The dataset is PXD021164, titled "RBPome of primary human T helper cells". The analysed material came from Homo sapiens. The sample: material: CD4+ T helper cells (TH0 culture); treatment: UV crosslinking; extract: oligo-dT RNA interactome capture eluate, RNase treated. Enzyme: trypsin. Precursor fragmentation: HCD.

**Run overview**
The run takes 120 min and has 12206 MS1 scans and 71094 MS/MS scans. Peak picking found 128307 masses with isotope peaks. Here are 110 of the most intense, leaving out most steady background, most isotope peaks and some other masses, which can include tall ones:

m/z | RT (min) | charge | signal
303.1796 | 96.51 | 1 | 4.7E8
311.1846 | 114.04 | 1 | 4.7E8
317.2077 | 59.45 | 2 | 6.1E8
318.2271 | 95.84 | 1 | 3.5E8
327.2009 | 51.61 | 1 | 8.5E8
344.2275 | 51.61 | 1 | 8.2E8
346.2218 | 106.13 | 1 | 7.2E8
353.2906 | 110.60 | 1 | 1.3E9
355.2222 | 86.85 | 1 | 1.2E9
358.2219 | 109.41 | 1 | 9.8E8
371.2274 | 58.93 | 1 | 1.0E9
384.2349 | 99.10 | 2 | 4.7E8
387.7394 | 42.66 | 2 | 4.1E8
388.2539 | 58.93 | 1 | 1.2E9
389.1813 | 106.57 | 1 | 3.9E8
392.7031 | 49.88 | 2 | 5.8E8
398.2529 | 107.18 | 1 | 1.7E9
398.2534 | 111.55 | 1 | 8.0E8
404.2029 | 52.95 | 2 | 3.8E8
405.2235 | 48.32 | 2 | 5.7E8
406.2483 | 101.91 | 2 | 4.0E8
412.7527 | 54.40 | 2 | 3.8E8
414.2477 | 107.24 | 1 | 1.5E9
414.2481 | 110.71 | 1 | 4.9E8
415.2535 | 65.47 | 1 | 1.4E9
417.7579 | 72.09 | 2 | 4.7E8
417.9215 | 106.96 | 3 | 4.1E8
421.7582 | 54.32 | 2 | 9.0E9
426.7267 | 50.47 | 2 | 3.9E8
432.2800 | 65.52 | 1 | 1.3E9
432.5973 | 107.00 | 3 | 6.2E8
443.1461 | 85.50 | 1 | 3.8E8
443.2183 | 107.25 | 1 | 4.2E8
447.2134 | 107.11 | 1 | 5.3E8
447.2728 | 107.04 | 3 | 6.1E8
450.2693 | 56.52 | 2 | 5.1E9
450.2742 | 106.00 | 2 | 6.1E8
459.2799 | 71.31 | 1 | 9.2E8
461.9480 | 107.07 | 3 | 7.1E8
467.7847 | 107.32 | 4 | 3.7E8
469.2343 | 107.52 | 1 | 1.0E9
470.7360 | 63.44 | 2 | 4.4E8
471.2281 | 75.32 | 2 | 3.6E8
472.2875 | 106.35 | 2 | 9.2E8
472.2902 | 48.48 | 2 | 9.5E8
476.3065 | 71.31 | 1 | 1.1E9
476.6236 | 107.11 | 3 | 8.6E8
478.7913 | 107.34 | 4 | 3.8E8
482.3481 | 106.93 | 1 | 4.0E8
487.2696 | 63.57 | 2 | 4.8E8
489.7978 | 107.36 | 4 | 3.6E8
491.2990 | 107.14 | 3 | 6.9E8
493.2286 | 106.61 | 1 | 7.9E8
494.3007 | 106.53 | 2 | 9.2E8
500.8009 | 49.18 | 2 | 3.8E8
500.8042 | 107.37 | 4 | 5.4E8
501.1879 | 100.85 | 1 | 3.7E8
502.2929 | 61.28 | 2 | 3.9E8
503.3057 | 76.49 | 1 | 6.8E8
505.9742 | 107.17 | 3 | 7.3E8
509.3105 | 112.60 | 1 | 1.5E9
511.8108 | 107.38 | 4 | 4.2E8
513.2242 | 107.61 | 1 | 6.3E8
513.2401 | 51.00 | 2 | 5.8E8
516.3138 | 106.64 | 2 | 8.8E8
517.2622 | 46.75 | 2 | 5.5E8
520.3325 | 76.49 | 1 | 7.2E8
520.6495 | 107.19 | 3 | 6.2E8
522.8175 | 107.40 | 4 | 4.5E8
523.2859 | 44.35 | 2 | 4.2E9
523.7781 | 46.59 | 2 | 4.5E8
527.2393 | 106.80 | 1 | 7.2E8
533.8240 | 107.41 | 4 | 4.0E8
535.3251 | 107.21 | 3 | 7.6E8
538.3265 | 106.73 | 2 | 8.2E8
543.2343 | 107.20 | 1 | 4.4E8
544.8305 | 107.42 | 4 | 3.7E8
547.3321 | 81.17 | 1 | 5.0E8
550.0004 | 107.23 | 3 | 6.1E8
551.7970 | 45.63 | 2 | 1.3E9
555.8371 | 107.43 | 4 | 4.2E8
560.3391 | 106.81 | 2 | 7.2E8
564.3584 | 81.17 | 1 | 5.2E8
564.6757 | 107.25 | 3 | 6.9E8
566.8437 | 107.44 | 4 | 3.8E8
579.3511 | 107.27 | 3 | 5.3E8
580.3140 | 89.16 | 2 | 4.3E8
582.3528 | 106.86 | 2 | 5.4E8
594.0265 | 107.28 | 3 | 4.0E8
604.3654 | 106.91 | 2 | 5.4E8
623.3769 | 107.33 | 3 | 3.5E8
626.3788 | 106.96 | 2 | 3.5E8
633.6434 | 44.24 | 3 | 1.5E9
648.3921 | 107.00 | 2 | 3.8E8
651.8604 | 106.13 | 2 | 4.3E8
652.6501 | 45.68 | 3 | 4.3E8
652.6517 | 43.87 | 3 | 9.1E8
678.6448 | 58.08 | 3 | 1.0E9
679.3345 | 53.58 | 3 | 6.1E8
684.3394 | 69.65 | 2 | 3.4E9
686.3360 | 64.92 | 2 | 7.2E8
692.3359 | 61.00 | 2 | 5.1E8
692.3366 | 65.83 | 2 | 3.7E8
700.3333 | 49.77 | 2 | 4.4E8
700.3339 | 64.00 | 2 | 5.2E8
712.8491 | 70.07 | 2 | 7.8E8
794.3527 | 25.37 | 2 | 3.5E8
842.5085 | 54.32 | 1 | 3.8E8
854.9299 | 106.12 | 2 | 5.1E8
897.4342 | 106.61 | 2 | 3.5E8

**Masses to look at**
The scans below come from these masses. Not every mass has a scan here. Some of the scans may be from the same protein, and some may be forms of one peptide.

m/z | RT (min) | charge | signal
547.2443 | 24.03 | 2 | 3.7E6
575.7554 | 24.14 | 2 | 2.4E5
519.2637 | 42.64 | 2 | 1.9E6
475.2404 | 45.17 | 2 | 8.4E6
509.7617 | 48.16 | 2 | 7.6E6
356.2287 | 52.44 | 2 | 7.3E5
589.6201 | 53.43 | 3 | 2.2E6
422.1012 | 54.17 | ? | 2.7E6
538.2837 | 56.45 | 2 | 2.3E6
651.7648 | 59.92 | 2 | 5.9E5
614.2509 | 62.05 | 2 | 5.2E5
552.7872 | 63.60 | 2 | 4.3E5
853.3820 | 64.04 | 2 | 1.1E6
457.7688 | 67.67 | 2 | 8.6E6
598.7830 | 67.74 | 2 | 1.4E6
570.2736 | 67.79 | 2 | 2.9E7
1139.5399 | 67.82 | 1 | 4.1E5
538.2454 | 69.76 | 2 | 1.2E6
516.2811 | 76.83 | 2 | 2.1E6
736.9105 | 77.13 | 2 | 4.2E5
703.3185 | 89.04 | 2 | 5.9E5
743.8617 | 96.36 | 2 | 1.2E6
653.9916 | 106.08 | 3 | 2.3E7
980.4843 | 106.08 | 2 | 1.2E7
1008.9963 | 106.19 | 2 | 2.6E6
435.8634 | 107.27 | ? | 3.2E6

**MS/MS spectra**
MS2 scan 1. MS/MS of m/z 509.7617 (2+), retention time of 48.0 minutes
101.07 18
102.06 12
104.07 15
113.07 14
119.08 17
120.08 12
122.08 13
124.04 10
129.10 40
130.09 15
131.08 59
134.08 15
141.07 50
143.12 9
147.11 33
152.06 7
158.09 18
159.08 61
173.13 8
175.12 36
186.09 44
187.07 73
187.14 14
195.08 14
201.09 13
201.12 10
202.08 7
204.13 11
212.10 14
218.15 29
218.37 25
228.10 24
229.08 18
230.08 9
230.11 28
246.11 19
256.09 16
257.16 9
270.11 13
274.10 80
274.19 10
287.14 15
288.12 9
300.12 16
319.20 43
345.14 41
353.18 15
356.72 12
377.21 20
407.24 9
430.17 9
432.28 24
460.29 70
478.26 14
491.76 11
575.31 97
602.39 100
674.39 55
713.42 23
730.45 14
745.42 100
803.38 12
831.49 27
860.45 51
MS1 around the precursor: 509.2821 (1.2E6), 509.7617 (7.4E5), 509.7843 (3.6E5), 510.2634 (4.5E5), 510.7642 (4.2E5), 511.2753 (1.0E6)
Fragment annotation: 131.08 is a1, 158.09 is y1-NH3, 159.08 is b1, 175.12 is y1, 187.07 is int DA, 246.11 is a2, 256.09 is b2-H2O, 257.16 is y2-NH3, 274.10 is b2, 274.19 is y2, 345.14 is b3, 460.29 is y4, 575.31 is y5, 674.39 is y6, 745.42 is y7, 860.45 is y8
Proposed sequence: [Carbamidomethyl]-TDAVDSVVR
Certainty: 90%
Not ruled out: nothing close
From: Staphylococcal nuclease domain-containing protein 1 (SND1, Q7KZF4)

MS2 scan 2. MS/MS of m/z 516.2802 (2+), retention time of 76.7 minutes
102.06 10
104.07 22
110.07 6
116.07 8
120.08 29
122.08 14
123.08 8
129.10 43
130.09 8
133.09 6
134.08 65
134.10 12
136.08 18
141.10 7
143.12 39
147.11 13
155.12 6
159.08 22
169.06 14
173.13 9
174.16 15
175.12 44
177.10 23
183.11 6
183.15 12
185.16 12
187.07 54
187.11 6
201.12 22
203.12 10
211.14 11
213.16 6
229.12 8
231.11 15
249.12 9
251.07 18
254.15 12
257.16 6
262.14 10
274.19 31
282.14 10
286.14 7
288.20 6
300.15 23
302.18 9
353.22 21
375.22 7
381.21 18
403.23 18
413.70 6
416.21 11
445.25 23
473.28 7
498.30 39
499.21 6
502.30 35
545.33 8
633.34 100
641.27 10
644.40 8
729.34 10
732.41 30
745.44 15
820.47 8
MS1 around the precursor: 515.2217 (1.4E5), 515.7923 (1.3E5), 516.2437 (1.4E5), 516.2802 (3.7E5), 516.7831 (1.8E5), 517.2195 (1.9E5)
Fragment annotation: 102.06 is a1, 159.08 is a2, 169.06 is b2-H2O, 175.12 is y1, 187.07 is b2, 257.16 is y2-NH3, 274.19 is y2, 282.14 is b3-H2O, 300.15 is b3, 381.21 is b4-H2O, 403.23 is y3, 502.30 is y4, 633.34 is y5, 732.41 is y6
Proposed sequence: EGLVMVEVR
Certainty: 99%
Not ruled out: nothing close
From: Staphylococcal nuclease domain-containing protein 1 (SND1, Q7KZF4)

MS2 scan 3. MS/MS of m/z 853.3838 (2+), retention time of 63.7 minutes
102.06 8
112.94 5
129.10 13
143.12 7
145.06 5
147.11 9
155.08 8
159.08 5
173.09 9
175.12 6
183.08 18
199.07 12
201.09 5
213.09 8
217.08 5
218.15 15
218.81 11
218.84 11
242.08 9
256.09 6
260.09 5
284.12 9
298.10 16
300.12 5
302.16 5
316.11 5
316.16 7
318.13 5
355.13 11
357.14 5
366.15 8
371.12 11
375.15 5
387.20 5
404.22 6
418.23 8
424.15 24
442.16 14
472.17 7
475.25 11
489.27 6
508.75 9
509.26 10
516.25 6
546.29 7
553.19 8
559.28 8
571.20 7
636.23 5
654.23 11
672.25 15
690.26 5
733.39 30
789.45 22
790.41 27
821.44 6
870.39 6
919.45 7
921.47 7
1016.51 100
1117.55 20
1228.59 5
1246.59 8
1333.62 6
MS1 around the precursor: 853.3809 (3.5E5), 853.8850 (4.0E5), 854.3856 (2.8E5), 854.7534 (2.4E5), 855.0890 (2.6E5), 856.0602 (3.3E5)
Fragment annotation: 102.06 is a1, 129.10 is y1-H2O, 145.06 is int GS, 147.11 is y1, 173.09 is a2, 183.08 is b2-H2O, 199.07 is int SE-H2O, 201.09 is b2, 217.08 is int SE, 218.15 is y2, 242.08 is int DGS-H2O, 260.09 is int DGS, 298.10 is b3-H2O, 300.12 is int SET-H2O, 316.11 is b3, 316.16 is int PFA, 318.13 is int SET, 355.13 is b4-H2O, 375.15 is int GSET, 387.20 is int PFAA, 404.22 is y3, 442.16 is b5-H2O, 475.25 is y4, 508.75 is y9++, 509.26 is y9++ isotope, 546.29 is y5, 559.28 is y10++, 571.20 is b6-H2O, 672.25 is b7-H2O, 690.26 is b7, 790.41 is y7, 919.45 is y8, 1016.51 is y9, 1117.55 is y10, 1228.59 is y11-H2O, 1246.59 is y11, 1333.62 is y12
Proposed sequence: EADGSETPEPFAAE[Carbamidomethyl]AK
Certainty: 65%
Not ruled out: EADGSETPE[Carbamidomethyl]PFAAEAK [5%]
From: Staphylococcal nuclease domain-containing protein 1 (SND1, Q7KZF4), if the peptide is right

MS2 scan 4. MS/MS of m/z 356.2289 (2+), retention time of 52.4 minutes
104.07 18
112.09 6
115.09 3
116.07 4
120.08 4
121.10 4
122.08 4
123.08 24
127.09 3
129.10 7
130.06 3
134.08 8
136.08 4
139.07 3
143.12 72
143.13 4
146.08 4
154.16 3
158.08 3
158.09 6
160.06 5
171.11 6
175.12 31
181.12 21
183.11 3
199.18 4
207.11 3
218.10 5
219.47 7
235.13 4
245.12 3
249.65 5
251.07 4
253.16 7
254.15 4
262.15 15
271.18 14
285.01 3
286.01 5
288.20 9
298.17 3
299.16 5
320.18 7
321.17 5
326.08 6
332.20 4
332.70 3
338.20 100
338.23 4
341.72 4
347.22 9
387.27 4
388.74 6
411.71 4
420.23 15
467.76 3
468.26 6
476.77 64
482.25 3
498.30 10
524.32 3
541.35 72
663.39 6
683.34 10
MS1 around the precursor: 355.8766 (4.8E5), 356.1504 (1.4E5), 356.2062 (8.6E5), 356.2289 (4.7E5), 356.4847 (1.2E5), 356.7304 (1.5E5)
Fragment annotation: 112.09 is Imm-R-NH3, 143.12 is a2, 158.09 is y1-NH3, 171.11 is b2, 175.12 is y1, 254.15 is int AT[Dehydrated]V, 271.18 is y5++, 288.20 is y2, 347.22 is parent-H2O++, 387.27 is y3, 524.32 is y5-NH3, 541.35 is y5
Proposed sequence: GLAT[Dehydrated]VIR
Certainty: 85%
Not ruled out: nothing close
From: Staphylococcal nuclease domain-containing protein 1 (SND1, Q7KZF4)

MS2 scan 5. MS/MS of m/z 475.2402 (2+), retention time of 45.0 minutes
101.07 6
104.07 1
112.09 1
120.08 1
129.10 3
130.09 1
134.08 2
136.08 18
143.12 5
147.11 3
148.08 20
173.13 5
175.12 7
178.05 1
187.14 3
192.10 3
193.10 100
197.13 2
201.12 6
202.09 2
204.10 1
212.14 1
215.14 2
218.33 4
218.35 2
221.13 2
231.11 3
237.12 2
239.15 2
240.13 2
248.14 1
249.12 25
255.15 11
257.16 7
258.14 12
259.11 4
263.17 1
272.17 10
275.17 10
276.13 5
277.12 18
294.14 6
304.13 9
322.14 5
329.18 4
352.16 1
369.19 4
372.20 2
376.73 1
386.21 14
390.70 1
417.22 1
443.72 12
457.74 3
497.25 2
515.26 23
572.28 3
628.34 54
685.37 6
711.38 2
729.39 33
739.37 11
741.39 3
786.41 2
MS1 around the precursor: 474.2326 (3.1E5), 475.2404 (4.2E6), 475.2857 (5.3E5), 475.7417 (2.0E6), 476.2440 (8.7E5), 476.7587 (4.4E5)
Fragment annotation: 112.09 is Imm-R-NH3, 136.08 is Imm-Y, 175.12 is y1, 187.14 is int TI-CO, 193.10 is a1, 197.13 is int TI-H2O, 215.14 is int TI, 255.15 is y2-NH3, 272.17 is y2, 294.14 is a2, 304.13 is b2-H2O, 322.14 is b2, 369.19 is y3-NH3, 386.21 is y3, 417.22 is b3-H2O, 497.25 is y4-H2O, 515.26 is y4, 628.34 is y5, 711.38 is y6-H2O, 729.39 is y6
Proposed sequence: [Carbamidomethyl]-YTIENPR
Certainty: 40%
Not ruled out: nothing close
From: Staphylococcal nuclease domain-containing protein 1 (SND1, Q7KZF4), if the peptide is right

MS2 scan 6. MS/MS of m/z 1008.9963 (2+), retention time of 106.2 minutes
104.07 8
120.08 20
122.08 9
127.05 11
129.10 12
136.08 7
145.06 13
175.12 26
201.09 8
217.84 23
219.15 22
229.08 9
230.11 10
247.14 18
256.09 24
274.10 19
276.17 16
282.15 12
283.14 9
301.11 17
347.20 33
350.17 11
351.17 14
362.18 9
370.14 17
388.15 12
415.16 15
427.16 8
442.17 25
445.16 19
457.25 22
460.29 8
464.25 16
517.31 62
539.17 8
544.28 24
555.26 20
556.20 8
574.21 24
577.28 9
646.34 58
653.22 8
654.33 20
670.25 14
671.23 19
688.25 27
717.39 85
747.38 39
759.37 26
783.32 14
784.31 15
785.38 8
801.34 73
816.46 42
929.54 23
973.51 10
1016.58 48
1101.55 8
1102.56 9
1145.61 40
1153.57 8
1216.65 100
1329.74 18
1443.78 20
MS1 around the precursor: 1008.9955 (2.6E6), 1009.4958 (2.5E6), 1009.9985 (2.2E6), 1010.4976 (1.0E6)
Fragment annotation: 145.06 is a1, 175.12 is y1, 201.09 is int AE, 256.09 is b2-H2O, 274.10 is b2, 276.17 is y2, 301.11 is int NGE, 347.20 is y3, 370.14 is b3-H2O, 388.15 is b3, 415.16 is int NGEN, 427.16 is b4-H2O, 445.16 is b4, 460.29 is y4, 517.31 is y5, 556.20 is b5-H2O, 574.21 is b5, 670.25 is b6-H2O, 671.23 is b6-NH3, 688.25 is b6, 717.39 is y7, 783.32 is b7-H2O, 784.31 is b7-NH3, 801.34 is b7, 816.46 is y8, 929.54 is y9, 1016.58 is y10, 1145.61 is y11, 1216.65 is y12, 1329.74 is y13, 1443.78 is y14
Proposed sequence: D[Carbamidomethyl]TNGENIAESLVAEGLATR
Certainty: 60%
Not ruled out: [Carbamidomethyl]-DTNGENIAESLVAEGLATR [10%]
From: Staphylococcal nuclease domain-containing protein 1 (SND1, Q7KZF4), if the peptide is right

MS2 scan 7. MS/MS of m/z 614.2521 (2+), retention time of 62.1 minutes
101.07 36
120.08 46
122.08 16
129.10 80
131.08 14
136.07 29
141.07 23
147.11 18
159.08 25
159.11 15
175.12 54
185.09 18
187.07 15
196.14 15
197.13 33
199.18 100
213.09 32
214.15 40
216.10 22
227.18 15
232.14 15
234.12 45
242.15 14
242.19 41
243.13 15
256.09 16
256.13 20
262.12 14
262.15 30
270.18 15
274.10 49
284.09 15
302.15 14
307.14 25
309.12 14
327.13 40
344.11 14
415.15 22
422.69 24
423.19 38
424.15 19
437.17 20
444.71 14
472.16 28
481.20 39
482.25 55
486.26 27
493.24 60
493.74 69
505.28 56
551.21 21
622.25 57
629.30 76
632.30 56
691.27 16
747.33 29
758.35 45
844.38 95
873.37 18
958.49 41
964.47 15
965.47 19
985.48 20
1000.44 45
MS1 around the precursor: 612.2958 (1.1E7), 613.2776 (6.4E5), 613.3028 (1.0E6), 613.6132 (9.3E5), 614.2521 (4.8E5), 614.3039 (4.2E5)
Fragment annotation: 120.08 is Imm-F, 136.07 is Imm-Y, 159.08 is a2, 175.12 is y1, 187.07 is b2, 256.09 is a3, 262.15 is y2, 284.09 is b3, 629.30 is y5, 758.35 is y6, 873.37 is y7
Proposed sequence: ADD[Dehydrated]ADEFGYSR
Certainty: 85%
Not ruled out: AD[Dehydrated]DADEFGYSR [5%]
From: Staphylococcal nuclease domain-containing protein 1 (SND1, Q7KZF4)

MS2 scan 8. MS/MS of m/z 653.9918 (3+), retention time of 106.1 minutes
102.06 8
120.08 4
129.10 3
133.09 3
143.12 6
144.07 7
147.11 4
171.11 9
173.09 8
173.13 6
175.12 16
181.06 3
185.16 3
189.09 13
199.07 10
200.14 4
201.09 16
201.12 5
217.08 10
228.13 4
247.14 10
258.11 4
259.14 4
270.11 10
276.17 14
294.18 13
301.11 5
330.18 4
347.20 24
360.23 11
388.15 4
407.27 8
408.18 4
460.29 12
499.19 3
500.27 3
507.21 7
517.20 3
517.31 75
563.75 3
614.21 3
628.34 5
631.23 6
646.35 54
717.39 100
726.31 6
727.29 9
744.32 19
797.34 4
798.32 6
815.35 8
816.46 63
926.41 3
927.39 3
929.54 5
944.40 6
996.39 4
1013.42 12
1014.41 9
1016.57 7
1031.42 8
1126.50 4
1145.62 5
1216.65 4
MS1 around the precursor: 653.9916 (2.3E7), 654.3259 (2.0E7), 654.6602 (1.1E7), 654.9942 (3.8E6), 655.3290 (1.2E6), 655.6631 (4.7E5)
Fragment annotation: 102.06 is Imm-E, 143.12 is int VA-CO, 171.11 is int VA, 173.09 is int AT, 173.13 is int SL-CO, 175.12 is y1, 189.09 is a2, 199.07 is b2-H2O, 200.14 is int NI-CO, 201.09 is int AE, 201.12 is int SL, 217.08 is b2, 228.13 is int NI, 258.11 is int AEG, 259.14 is y2-NH3, 276.17 is y2, 301.11 is int NGE, 330.18 is y3-NH3, 347.20 is y3, 388.15 is b4, 460.29 is y4, 517.31 is y5, 614.21 is b6-NH3, 628.34 is y6-H2O, 631.23 is b6, 646.35 is y6, 717.39 is y7, 726.31 is b7-H2O, 727.29 is b7-NH3, 744.32 is b7, 797.34 is b8-H2O, 815.35 is b8, 816.46 is y8, 929.54 is y9, 944.40 is b9, 1013.42 is b10-H2O, 1014.41 is b10-NH3, 1016.57 is y10, 1031.42 is b10, 1126.50 is b11-H2O, 1145.62 is y11, 1216.65 is y12
Proposed sequence: DTNGENIAESLVAEGLATR
Certainty: 99%
Not ruled out: nothing close
From: Staphylococcal nuclease domain-containing protein 1 (SND1, Q7KZF4)

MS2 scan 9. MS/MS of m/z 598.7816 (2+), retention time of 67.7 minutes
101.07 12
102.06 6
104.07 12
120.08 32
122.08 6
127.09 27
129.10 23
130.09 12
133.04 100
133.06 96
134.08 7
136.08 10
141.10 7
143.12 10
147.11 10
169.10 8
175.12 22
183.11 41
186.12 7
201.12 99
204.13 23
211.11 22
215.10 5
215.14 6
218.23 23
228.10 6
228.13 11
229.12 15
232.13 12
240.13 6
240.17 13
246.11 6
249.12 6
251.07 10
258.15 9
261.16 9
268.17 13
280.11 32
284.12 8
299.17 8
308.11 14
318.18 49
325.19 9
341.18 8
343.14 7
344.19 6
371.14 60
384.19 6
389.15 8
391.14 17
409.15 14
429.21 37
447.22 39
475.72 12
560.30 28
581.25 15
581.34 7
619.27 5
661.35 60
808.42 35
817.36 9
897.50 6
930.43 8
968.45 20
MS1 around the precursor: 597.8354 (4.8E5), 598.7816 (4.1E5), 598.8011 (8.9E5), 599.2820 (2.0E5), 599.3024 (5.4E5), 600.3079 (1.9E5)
Fragment annotation: 102.06 is a1, 120.08 is Imm-F, 129.10 is y1-H2O, 130.09 is y1-NH3, 133.04 is Imm-C(cam), 147.11 is y1, 201.12 is a2, 211.11 is b2-H2O, 229.12 is b2, 261.16 is y2, 371.14 is b3-H2O, 389.15 is b3, 391.14 is int C[Carbamidomethyl]FT-H2O, 409.15 is int C[Carbamidomethyl]FT, 429.21 is y3-H2O, 447.22 is y3, 475.72 is y7-H2O++, 560.30 is y4, 661.35 is y5, 808.42 is y6, 968.45 is y7
Proposed sequence: EVC[Carbamidomethyl]FTIE[Carbamidomethyl]NK
Certainty: 65%
Not ruled out: nothing close
From: Staphylococcal nuclease domain-containing protein 1 (SND1, Q7KZF4), if the peptide is right

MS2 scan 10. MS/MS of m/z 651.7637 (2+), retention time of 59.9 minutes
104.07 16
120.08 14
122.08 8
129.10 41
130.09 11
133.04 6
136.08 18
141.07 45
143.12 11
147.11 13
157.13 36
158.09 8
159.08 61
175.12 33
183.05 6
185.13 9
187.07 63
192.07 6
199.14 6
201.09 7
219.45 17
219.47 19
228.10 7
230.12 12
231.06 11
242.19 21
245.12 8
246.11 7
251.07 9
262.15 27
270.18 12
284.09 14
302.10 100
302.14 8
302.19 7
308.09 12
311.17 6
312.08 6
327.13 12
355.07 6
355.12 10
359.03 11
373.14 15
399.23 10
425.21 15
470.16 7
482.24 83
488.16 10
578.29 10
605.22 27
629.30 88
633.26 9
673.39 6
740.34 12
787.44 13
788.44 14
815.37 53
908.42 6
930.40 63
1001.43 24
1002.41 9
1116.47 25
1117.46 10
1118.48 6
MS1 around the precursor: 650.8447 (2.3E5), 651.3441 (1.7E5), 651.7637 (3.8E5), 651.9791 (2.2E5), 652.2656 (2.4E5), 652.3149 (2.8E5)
Against scan 7, this peptide measures about 75.02 Da heavier. The peaks in common include scan 7's b2, y1, y2 and y5.
Fragment annotation: 120.08 is Imm-F, 136.08 is Imm-Y, 158.09 is y1-NH3, 159.08 is a2, 175.12 is y1, 187.07 is b2, 231.06 is int DD, 245.12 is y2-NH3, 262.15 is y2, 284.09 is b3-H2O, 302.10 is b3, 355.12 is b4-H2O, 373.14 is b4, 425.21 is y3, 470.16 is b5-H2O, 482.24 is y4, 488.16 is b5, 629.30 is y5, 815.37 is y6, 930.40 is y7, 1001.43 is y8
Proposed sequence: ADDADE[Carbamidomethyl]FGYSR
Certainty: 90%
Not ruled out: nothing close
From: Staphylococcal nuclease domain-containing protein 1 (SND1, Q7KZF4)

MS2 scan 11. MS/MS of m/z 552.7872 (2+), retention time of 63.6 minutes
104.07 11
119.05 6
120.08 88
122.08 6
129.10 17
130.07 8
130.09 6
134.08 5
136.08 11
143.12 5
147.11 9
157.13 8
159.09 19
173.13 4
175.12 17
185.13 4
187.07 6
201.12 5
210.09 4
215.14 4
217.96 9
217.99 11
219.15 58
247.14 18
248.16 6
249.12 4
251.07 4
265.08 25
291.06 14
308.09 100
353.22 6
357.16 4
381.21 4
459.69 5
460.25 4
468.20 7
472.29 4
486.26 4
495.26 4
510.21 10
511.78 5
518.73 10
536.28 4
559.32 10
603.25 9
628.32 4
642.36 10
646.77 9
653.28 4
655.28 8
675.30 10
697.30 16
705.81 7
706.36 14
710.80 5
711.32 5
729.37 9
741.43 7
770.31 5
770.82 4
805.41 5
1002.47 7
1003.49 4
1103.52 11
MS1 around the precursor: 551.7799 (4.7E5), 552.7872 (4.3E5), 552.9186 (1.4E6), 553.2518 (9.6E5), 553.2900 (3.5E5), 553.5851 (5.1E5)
Fragment annotation: 175.12 is y1, 187.07 is b2, 381.21 is b4-H2O, 460.25 is y3, 559.32 is y4, 642.36 is y5-CH4SO, 706.36 is y5, 741.43 is y6-CH4SO, 805.41 is y6
Proposed sequence: EGLVM[Oxidation]VE[Carbamidomethyl]VR
Certainty: 40%
Not ruled out: nothing close
From: Staphylococcal nuclease domain-containing protein 1 (SND1, Q7KZF4), if the peptide is right

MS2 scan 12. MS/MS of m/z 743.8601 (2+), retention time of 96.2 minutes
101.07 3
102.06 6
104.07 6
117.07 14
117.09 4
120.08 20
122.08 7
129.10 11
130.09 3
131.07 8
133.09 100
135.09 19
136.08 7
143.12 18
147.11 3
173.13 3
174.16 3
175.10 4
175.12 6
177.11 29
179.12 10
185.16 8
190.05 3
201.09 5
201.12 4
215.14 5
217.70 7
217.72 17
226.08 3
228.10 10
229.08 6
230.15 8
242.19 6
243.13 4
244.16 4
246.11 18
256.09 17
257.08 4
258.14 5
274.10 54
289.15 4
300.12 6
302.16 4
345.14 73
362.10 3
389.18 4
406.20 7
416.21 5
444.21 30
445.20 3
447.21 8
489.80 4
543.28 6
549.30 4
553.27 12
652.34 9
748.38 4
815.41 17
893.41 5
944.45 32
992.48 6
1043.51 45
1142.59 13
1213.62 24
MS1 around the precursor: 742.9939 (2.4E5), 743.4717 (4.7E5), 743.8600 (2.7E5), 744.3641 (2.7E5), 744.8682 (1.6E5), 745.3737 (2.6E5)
Fragment annotation: 102.06 is Imm-E, 117.07 is a1, 120.08 is Imm-F, 136.08 is Imm-Y, 175.12 is y1, 201.09 is int EA, 246.11 is a2, 256.09 is b2-H2O, 274.10 is b2, 345.14 is b3, 389.18 is y4-NH3, 406.20 is y4, 416.21 is a4, 444.21 is b4, 543.28 is b5, 553.27 is y5, 652.34 is y6, 815.41 is y7, 944.45 is y8, 1043.51 is y9, 1142.59 is y10, 1213.62 is y11
Proposed sequence: [Carbamidomethyl]-SEAVVEYVFSGSR
Certainty: 60%
Not ruled out: SE[Carbamidomethyl]AVVEYVFSGSR [15%]
From: Staphylococcal nuclease domain-containing protein 1 (SND1, Q7KZF4), if the peptide is right

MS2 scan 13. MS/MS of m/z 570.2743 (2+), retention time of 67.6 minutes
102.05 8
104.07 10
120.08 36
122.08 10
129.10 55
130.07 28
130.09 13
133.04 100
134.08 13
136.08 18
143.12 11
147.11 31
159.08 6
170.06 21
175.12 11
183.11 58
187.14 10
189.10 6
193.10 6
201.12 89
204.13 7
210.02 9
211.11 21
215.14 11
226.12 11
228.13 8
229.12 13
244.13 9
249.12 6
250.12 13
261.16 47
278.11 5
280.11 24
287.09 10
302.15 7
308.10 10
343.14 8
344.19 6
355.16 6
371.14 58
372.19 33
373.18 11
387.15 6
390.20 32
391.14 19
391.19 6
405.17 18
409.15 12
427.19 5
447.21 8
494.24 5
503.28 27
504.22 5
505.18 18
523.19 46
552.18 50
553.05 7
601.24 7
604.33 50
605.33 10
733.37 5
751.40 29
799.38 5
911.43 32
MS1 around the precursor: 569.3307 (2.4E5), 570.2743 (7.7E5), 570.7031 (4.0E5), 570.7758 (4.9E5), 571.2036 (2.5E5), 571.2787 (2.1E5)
Fragment annotation: 102.05 is a1, 120.08 is Imm-F, 129.10 is y1-H2O, 130.09 is y1-NH3, 133.04 is Imm-C(cam), 147.11 is y1, 187.14 is int TI-CO, 201.12 is a2, 211.11 is b2-H2O, 215.14 is int TI, 229.12 is b2, 244.13 is y2-NH3, 249.12 is int FT, 261.16 is y2, 308.10 is int C[Carbamidomethyl]F, 371.14 is b3-H2O, 372.19 is y3-H2O, 390.20 is y3, 447.21 is y7-H2O++, 503.28 is y4, 604.33 is y5, 751.40 is y6, 911.43 is y7
Proposed sequence: EVC[Carbamidomethyl]FTIENK
Certainty: 99%
Not ruled out: nothing close
From: Staphylococcal nuclease domain-containing protein 1 (SND1, Q7KZF4)

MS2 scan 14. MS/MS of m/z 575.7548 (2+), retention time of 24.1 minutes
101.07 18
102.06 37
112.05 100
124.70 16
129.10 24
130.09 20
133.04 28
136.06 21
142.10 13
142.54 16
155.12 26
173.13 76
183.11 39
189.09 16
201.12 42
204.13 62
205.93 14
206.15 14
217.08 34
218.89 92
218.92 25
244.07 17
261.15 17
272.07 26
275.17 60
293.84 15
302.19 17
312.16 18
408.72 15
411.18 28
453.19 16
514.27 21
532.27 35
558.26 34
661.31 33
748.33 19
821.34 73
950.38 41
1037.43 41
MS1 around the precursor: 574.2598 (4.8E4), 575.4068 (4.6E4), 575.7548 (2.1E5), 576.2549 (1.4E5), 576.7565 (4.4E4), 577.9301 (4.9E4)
Fragment annotation: no assignments
Proposed sequence: unassigned

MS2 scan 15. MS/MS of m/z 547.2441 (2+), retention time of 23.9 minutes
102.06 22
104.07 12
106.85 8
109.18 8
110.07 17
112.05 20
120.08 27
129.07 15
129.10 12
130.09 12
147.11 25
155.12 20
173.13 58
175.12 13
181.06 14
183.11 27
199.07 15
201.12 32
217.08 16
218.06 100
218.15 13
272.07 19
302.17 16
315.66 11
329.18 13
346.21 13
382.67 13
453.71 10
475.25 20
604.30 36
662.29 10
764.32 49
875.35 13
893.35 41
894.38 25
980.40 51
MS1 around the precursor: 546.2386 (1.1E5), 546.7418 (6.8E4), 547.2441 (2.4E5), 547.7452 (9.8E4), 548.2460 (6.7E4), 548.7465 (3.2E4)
Fragment annotation: 102.06 is Imm-E, 129.10 is y1-H2O, 130.09 is y1-NH3, 147.11 is y1, 173.13 is a2, 183.11 is b2-H2O, 199.07 is int SE-H2O, 201.12 is b2, 217.08 is int SE, 218.15 is y2, 302.17 is a3, 329.18 is y3-NH3, 346.21 is y3, 382.67 is y6++, 475.25 is y4, 604.30 is y5, 764.32 is y6, 875.35 is y7-H2O, 893.35 is y7, 980.40 is y8
Proposed sequence: LSEC[Carbamidomethyl]EEQAK
Certainty: 99%
Not ruled out: nothing close
From: Staphylococcal nuclease domain-containing protein 1 (SND1, Q7KZF4)

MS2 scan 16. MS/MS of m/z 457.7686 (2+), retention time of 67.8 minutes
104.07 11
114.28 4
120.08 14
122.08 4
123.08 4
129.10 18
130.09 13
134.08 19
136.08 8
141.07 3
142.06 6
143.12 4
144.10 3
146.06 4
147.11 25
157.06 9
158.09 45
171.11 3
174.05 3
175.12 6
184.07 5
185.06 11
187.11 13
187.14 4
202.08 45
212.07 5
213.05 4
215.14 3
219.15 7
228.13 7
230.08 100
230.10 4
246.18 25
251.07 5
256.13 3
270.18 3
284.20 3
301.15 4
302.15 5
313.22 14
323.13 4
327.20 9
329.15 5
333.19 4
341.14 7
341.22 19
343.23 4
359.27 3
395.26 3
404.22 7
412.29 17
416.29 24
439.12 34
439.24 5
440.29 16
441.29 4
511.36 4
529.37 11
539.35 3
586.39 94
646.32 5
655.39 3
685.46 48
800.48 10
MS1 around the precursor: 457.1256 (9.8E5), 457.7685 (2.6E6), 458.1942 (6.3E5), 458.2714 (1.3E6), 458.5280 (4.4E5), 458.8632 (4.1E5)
Fragment annotation: 129.10 is y1-H2O, 130.09 is y1-NH3, 143.12 is int GL-CO, 147.11 is y1, 171.11 is int GL, 202.08 is a2, 212.07 is b2-H2O, 228.13 is int GLG, 230.08 is b2, 246.18 is y2, 270.18 is int VGL, 284.20 is int LGL, 301.15 is a3, 327.20 is int VGLG, 329.15 is b3, 341.22 is int GLGL, 343.23 is y7++, 359.27 is y3, 416.29 is y4, 529.37 is y5, 586.39 is y6, 685.46 is y7, 800.48 is y8
Proposed sequence: [Carbamidomethyl]-GDVGLGLVK
Certainty: 60%
Not ruled out: GD[Carbamidomethyl]VGLGLVK [25%]
From: Staphylococcal nuclease domain-containing protein 1 (SND1, Q7KZF4)

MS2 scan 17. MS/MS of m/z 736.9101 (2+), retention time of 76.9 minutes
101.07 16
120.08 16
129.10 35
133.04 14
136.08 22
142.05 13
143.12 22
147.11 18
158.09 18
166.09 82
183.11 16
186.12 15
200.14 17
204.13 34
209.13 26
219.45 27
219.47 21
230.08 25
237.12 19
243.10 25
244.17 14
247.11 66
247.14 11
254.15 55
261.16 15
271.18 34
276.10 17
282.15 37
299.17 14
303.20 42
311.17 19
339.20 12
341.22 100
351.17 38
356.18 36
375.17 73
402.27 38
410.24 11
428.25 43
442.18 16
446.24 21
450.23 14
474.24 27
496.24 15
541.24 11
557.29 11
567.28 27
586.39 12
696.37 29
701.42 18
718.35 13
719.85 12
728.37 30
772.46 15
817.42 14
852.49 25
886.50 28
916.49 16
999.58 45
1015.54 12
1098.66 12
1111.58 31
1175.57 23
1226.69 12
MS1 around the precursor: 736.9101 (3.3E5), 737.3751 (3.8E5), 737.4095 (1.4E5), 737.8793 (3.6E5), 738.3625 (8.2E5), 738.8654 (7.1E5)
Fragment annotation: no assignments
Proposed sequence: no peptide assigned

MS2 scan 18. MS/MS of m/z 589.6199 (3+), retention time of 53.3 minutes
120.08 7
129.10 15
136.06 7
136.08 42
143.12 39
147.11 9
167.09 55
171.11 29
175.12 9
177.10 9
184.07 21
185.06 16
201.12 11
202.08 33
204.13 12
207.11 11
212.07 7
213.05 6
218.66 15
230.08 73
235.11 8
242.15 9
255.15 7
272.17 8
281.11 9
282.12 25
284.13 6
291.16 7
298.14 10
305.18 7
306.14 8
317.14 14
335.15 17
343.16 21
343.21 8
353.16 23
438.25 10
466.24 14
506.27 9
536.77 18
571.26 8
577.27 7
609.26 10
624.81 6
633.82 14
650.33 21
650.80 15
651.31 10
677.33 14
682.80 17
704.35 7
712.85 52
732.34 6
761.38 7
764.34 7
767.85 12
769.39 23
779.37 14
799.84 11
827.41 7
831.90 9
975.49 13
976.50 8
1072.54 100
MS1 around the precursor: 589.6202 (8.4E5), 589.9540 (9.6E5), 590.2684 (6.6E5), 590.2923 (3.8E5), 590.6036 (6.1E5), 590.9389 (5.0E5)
Fragment annotation: 136.08 is Imm-Y, 175.12 is y1, 202.08 is a2, 207.11 is int YA-CO, 212.07 is b2-H2O, 213.05 is b2-NH3, 230.08 is b2, 235.11 is int YA, 255.15 is y2-NH3, 272.17 is y2, 282.12 is int SH[Carbamidomethyl], 335.15 is int ASH[Carbamidomethyl]-H2O, 343.16 is b3, 343.21 is y3, 353.16 is int ASH[Carbamidomethyl], 466.24 is int IASH[Carbamidomethyl], 506.27 is y4, 536.77 is y10++, 624.81 is y11-H2O++, 633.82 is y11++, 650.33 is y6, 677.33 is y12++, 712.85 is y13++, 769.39 is y14++, 779.37 is y7, 975.49 is y9, 1072.54 is y10
Proposed sequence: NDIASH[Carbamidomethyl]PPVEGSYAPR
Certainty: 90%
Not ruled out: nothing close
From: Staphylococcal nuclease domain-containing protein 1 (SND1, Q7KZF4)

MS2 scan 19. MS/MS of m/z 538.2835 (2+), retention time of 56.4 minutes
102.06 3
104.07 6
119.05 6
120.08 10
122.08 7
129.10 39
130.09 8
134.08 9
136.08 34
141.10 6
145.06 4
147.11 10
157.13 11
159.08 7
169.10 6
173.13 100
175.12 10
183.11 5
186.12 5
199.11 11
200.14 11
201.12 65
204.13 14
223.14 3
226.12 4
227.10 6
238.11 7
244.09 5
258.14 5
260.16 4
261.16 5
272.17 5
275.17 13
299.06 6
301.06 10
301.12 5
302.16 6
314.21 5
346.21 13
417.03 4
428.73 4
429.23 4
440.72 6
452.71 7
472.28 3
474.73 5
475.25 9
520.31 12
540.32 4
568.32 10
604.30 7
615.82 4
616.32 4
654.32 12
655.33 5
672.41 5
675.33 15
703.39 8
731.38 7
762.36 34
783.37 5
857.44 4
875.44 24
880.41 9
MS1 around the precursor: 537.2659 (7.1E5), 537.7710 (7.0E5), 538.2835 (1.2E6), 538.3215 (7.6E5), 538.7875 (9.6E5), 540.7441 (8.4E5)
Fragment annotation: no assignments
Proposed sequence: unassigned

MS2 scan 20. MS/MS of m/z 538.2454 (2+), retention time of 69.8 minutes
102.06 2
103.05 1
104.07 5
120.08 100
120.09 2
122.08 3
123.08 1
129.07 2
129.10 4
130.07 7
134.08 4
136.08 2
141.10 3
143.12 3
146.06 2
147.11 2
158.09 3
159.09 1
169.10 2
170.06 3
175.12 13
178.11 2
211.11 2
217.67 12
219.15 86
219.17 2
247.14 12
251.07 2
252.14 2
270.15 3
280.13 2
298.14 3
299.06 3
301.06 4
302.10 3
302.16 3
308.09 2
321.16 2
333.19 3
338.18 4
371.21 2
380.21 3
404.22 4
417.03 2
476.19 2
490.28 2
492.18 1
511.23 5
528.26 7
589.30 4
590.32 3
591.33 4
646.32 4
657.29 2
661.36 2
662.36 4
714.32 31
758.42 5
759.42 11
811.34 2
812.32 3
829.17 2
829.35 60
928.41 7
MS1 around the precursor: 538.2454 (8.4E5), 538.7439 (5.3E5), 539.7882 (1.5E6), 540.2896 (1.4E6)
Fragment annotation: 102.06 is Imm-E, 120.08 is Imm-F, 136.08 is Imm-Y, 158.09 is y1-NH3, 159.09 is Imm-W, 175.12 is y1, 219.15 is a2, 247.14 is b2, 302.10 is int DGE, 321.16 is y2-NH3, 338.18 is y2, 511.23 is y3-NH3, 528.26 is y3, 657.29 is y4, 714.32 is y5, 811.34 is y6-H2O, 812.32 is y6-NH3, 829.35 is y6, 928.41 is y7
Proposed sequence: FVDGEW[Trp->Kynurenin]YR
Certainty: 90%
Not ruled out: nothing close
From: Staphylococcal nuclease domain-containing protein 1 (SND1, Q7KZF4)

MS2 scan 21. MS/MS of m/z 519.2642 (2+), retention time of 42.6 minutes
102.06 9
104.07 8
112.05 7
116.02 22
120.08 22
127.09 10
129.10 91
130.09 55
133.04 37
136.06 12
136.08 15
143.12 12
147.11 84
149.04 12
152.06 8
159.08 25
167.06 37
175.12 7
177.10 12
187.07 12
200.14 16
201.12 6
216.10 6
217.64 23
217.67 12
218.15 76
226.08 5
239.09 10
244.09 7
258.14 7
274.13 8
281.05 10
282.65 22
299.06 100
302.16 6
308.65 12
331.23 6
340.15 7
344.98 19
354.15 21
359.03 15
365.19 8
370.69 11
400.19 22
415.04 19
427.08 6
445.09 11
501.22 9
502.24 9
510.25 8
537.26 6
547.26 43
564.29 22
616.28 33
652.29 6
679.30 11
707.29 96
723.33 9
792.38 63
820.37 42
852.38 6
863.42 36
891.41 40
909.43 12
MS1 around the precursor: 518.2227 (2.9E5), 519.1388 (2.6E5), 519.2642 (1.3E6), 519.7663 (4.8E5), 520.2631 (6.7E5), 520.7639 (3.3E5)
Fragment annotation: 120.08 is Imm-F, 129.10 is y1-H2O, 130.09 is y1-NH3, 133.04 is Imm-C(cam), 147.11 is y1, 200.14 is y2-H2O, 201.12 is y2-NH3, 218.15 is y2, 274.13 is b4++, 331.23 is y3, 354.15 is b5++, 400.19 is b3, 510.25 is parent-H2O++, 547.26 is b4, 679.30 is a5, 707.29 is b5, 792.38 is a6, 820.37 is b6, 863.42 is a7, 891.41 is b7
Proposed sequence: RGE[Carbamidomethyl]FC[Carbamidomethyl]IAK
Certainty: 35%
Not ruled out: [Carbamidomethyl]-RGEFC[Carbamidomethyl]IAK [35%]
From: Staphylococcal nuclease domain-containing protein 1 (SND1, Q7KZF4), if the peptide is right

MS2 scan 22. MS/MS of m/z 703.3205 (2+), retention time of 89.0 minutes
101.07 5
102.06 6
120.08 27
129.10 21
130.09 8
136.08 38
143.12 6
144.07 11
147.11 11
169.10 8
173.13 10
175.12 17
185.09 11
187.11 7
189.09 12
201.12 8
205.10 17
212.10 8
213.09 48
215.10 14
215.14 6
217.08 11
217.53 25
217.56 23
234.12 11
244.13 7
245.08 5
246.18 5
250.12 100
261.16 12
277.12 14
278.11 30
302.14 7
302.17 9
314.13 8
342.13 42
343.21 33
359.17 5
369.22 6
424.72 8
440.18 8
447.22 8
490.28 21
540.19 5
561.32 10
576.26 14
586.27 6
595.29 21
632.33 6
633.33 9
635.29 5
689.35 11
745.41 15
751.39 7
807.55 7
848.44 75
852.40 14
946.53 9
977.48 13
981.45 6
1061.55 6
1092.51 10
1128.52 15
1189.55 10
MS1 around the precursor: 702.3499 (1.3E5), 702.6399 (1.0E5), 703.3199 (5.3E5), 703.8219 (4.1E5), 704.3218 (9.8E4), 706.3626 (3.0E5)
Fragment annotation: 102.06 is Imm-E, 120.08 is Imm-F, 175.12 is y1, 189.09 is a2, 217.08 is b2, 314.13 is b3, 342.13 is int PDE, 343.21 is y3, 359.17 is int PW[Trp->Kynurenin]A, 424.72 is y7++, 490.28 is y4, 540.19 is b5-H2O, 561.32 is y5, 586.27 is y10-H2O++, 595.29 is y10++, 751.39 is y6, 848.44 is y7, 977.48 is y8, 1092.51 is y9, 1189.55 is y10
Proposed sequence: DTPDEPW[Trp->Kynurenin]AFPAR
Certainty: 90%
Not ruled out: nothing close
From: Staphylococcal nuclease domain-containing protein 1 (SND1, Q7KZF4)

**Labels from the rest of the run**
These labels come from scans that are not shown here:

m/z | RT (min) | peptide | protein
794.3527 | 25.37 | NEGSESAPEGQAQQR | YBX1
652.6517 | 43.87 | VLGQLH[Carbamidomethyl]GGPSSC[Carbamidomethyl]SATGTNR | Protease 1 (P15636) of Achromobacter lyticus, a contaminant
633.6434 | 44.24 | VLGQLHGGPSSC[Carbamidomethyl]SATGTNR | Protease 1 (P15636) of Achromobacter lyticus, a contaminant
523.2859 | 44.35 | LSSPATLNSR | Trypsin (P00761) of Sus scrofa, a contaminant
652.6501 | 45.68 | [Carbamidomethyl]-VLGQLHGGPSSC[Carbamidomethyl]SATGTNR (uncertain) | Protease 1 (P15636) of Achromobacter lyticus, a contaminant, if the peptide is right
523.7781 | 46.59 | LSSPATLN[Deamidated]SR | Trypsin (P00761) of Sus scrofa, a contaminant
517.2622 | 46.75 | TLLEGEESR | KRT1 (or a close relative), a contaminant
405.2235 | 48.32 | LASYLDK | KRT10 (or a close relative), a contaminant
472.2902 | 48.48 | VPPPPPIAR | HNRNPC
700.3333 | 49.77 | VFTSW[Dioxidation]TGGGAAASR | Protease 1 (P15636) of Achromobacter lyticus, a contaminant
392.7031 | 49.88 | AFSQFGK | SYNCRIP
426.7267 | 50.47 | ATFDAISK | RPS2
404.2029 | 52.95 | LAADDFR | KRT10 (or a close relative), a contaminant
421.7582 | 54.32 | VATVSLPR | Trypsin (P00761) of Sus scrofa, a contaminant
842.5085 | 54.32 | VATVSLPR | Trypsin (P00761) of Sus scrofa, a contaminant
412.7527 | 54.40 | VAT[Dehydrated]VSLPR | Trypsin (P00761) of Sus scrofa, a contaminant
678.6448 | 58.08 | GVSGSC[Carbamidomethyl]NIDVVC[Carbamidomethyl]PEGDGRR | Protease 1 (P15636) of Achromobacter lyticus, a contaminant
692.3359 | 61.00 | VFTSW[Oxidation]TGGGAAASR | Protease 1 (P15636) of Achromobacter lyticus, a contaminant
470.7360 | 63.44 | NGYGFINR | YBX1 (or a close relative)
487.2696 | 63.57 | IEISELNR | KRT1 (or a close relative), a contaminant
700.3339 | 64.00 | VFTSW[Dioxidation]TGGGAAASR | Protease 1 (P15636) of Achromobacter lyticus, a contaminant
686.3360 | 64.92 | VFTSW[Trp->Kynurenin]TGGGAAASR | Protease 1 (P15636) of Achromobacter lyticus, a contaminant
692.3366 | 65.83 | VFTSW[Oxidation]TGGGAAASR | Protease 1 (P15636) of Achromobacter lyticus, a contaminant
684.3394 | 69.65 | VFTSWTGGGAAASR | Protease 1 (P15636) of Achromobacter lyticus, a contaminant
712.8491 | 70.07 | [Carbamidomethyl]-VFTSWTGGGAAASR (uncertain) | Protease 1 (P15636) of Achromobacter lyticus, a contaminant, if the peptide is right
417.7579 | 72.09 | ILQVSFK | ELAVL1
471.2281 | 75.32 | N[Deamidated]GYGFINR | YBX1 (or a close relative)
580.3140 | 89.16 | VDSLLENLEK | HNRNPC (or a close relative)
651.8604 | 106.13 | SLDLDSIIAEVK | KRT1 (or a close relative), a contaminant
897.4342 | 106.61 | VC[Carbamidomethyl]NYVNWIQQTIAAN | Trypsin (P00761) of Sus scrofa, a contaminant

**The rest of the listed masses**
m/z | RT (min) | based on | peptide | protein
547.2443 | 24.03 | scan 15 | LSEC[Carbamidomethyl]EEQAK | SND1
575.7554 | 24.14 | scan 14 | unknown | -
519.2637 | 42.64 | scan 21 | RGE[Carbamidomethyl]FC[Carbamidomethyl]IAK (only a guess) | SND1, if the peptide is right
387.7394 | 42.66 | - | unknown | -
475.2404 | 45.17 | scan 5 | [Carbamidomethyl]-YTIENPR (only a guess) | SND1, if the peptide is right
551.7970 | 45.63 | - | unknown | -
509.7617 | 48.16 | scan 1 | [Carbamidomethyl]-TDAVDSVVR | SND1
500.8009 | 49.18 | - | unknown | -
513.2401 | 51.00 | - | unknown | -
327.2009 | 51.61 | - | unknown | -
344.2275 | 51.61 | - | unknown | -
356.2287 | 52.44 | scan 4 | GLAT[Dehydrated]VIR | SND1
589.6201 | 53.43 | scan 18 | NDIASH[Carbamidomethyl]PPVEGSYAPR | SND1
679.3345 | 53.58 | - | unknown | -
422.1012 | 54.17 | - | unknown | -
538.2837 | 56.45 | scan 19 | unknown | -
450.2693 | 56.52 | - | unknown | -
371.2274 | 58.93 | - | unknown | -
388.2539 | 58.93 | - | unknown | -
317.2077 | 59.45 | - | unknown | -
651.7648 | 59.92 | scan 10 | ADDADE[Carbamidomethyl]FGYSR | SND1
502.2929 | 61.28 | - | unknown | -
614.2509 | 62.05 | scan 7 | ADD[Dehydrated]ADEFGYSR (site uncertain) | SND1
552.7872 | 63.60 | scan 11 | EGLVM[Oxidation]VE[Carbamidomethyl]VR (only a guess) | SND1, if the peptide is right
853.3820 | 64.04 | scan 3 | EADGSETPEPFAAE[Carbamidomethyl]AK (uncertain) | SND1, if the peptide is right
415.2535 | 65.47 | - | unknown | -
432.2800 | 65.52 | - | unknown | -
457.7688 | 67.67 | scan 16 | [Carbamidomethyl]-GDVGLGLVK (site uncertain) | SND1
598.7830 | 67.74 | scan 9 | EVC[Carbamidomethyl]FTIE[Carbamidomethyl]NK (uncertain) | SND1, if the peptide is right
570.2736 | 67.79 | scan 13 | EVC[Carbamidomethyl]FTIENK | SND1
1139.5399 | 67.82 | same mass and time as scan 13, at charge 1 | EVC[Carbamidomethyl]FTIENK | SND1
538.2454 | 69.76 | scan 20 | FVDGEW[Trp->Kynurenin]YR | SND1
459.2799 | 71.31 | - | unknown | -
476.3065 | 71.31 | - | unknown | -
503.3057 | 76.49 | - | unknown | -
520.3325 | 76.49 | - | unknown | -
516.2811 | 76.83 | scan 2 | EGLVMVEVR | SND1
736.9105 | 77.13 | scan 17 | unknown | -
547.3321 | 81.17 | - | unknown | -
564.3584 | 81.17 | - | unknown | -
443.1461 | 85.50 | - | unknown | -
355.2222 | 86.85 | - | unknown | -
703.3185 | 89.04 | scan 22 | DTPDEPW[Trp->Kynurenin]AFPAR | SND1
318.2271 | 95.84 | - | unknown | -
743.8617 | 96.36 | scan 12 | [Carbamidomethyl]-SEAVVEYVFSGSR (uncertain) | SND1, if the peptide is right
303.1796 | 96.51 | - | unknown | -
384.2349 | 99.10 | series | likely a PEG-type polymer or detergent, one of a series 44.026 Da apart in neutral mass | -
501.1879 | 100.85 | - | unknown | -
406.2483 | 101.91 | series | likely a PEG-type polymer or detergent, one of a series 44.026 Da apart in neutral mass | -
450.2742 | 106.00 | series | likely a PEG-type polymer or detergent, one of a series 44.026 Da apart in neutral mass | -
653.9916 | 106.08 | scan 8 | DTNGENIAESLVAEGLATR | SND1
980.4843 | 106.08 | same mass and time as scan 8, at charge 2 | DTNGENIAESLVAEGLATR | SND1
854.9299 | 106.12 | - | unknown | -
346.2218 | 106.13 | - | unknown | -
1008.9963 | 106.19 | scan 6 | D[Carbamidomethyl]TNGENIAESLVAEGLATR (uncertain) | SND1, if the peptide is right
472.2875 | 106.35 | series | likely a PEG-type polymer or detergent, one of a series 44.026 Da apart in neutral mass | -
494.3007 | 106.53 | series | likely a PEG-type polymer or detergent, one of a series 44.026 Da apart in neutral mass | -
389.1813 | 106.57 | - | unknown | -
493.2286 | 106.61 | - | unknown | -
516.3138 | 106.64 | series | likely a PEG-type polymer or detergent, one of a series 44.026 Da apart in neutral mass | -
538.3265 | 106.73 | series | likely a PEG-type polymer or detergent, one of a series 44.026 Da apart in neutral mass | -
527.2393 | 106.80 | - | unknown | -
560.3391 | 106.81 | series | likely a PEG-type polymer or detergent, one of a series 44.026 Da apart in neutral mass | -
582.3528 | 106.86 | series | likely a PEG-type polymer or detergent, one of a series 44.026 Da apart in neutral mass | -
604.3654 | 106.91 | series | likely a PEG-type polymer or detergent, one of a series 44.026 Da apart in neutral mass | -
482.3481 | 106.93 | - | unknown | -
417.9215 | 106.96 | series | likely a PEG-type polymer or detergent, one of a series 44.026 Da apart in neutral mass | -
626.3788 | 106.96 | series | likely a PEG-type polymer or detergent, one of a series 44.026 Da apart in neutral mass | -
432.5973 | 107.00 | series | likely a PEG-type polymer or detergent, one of a series 44.026 Da apart in neutral mass | -
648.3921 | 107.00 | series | likely a PEG-type polymer or detergent, one of a series 44.026 Da apart in neutral mass | -
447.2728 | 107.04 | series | likely a PEG-type polymer or detergent, one of a series 44.026 Da apart in neutral mass | -
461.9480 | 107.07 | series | likely a PEG-type polymer or detergent, one of a series 44.026 Da apart in neutral mass | -
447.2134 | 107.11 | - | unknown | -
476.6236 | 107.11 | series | likely a PEG-type polymer or detergent, one of a series 44.026 Da apart in neutral mass | -
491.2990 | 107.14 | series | likely a PEG-type polymer or detergent, one of a series 44.026 Da apart in neutral mass | -
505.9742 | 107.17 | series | likely a PEG-type polymer or detergent, one of a series 44.026 Da apart in neutral mass | -
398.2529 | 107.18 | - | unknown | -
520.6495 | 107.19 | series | likely a PEG-type polymer or detergent, one of a series 44.026 Da apart in neutral mass | -
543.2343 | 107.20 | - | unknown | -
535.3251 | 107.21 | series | likely a PEG-type polymer or detergent, one of a series 44.026 Da apart in neutral mass | -
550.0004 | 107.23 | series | likely a PEG-type polymer or detergent, one of a series 44.026 Da apart in neutral mass | -
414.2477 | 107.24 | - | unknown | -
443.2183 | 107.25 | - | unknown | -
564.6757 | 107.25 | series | likely a PEG-type polymer or detergent, one of a series 44.026 Da apart in neutral mass | -
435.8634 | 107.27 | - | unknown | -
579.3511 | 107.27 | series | likely a PEG-type polymer or detergent, one of a series 44.026 Da apart in neutral mass | -
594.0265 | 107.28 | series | likely a PEG-type polymer or detergent, one of a series 44.026 Da apart in neutral mass | -
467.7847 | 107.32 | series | likely a PEG-type polymer or detergent, one of a series 44.026 Da apart in neutral mass | -
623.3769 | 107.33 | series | likely a PEG-type polymer or detergent, one of a series 44.026 Da apart in neutral mass | -
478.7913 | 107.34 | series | likely a PEG-type polymer or detergent, one of a series 44.026 Da apart in neutral mass | -
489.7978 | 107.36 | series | likely a PEG-type polymer or detergent, one of a series 44.026 Da apart in neutral mass | -
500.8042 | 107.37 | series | likely a PEG-type polymer or detergent, one of a series 44.026 Da apart in neutral mass | -
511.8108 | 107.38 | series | likely a PEG-type polymer or detergent, one of a series 44.026 Da apart in neutral mass | -
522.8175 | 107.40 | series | likely a PEG-type polymer or detergent, one of a series 44.026 Da apart in neutral mass | -
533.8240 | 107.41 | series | likely a PEG-type polymer or detergent, one of a series 44.026 Da apart in neutral mass | -
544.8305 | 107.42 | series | likely a PEG-type polymer or detergent, one of a series 44.026 Da apart in neutral mass | -
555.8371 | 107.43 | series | likely a PEG-type polymer or detergent, one of a series 44.026 Da apart in neutral mass | -
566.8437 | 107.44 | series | likely a PEG-type polymer or detergent, one of a series 44.026 Da apart in neutral mass | -
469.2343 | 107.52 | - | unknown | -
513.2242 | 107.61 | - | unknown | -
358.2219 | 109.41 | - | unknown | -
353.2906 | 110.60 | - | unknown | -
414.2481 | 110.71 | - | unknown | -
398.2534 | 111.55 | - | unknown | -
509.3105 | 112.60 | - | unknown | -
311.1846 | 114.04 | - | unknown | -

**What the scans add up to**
- Scans 1, 2, 4, 7, 8, 10, 13, 15, 16, 18, 20 and 22: 11 peptides of Staphylococcal nuclease domain-containing protein 1 (SND1, Q7KZF4). These scans cover residues 72-83, 94-102, 117-135, 149-157, 458-464, 716-731, 740-747, 811-819, 849-866 and 900-910 of its 910 residues. Scans 3, 5, 6, 9, 11, 12 and 21 may belong here too.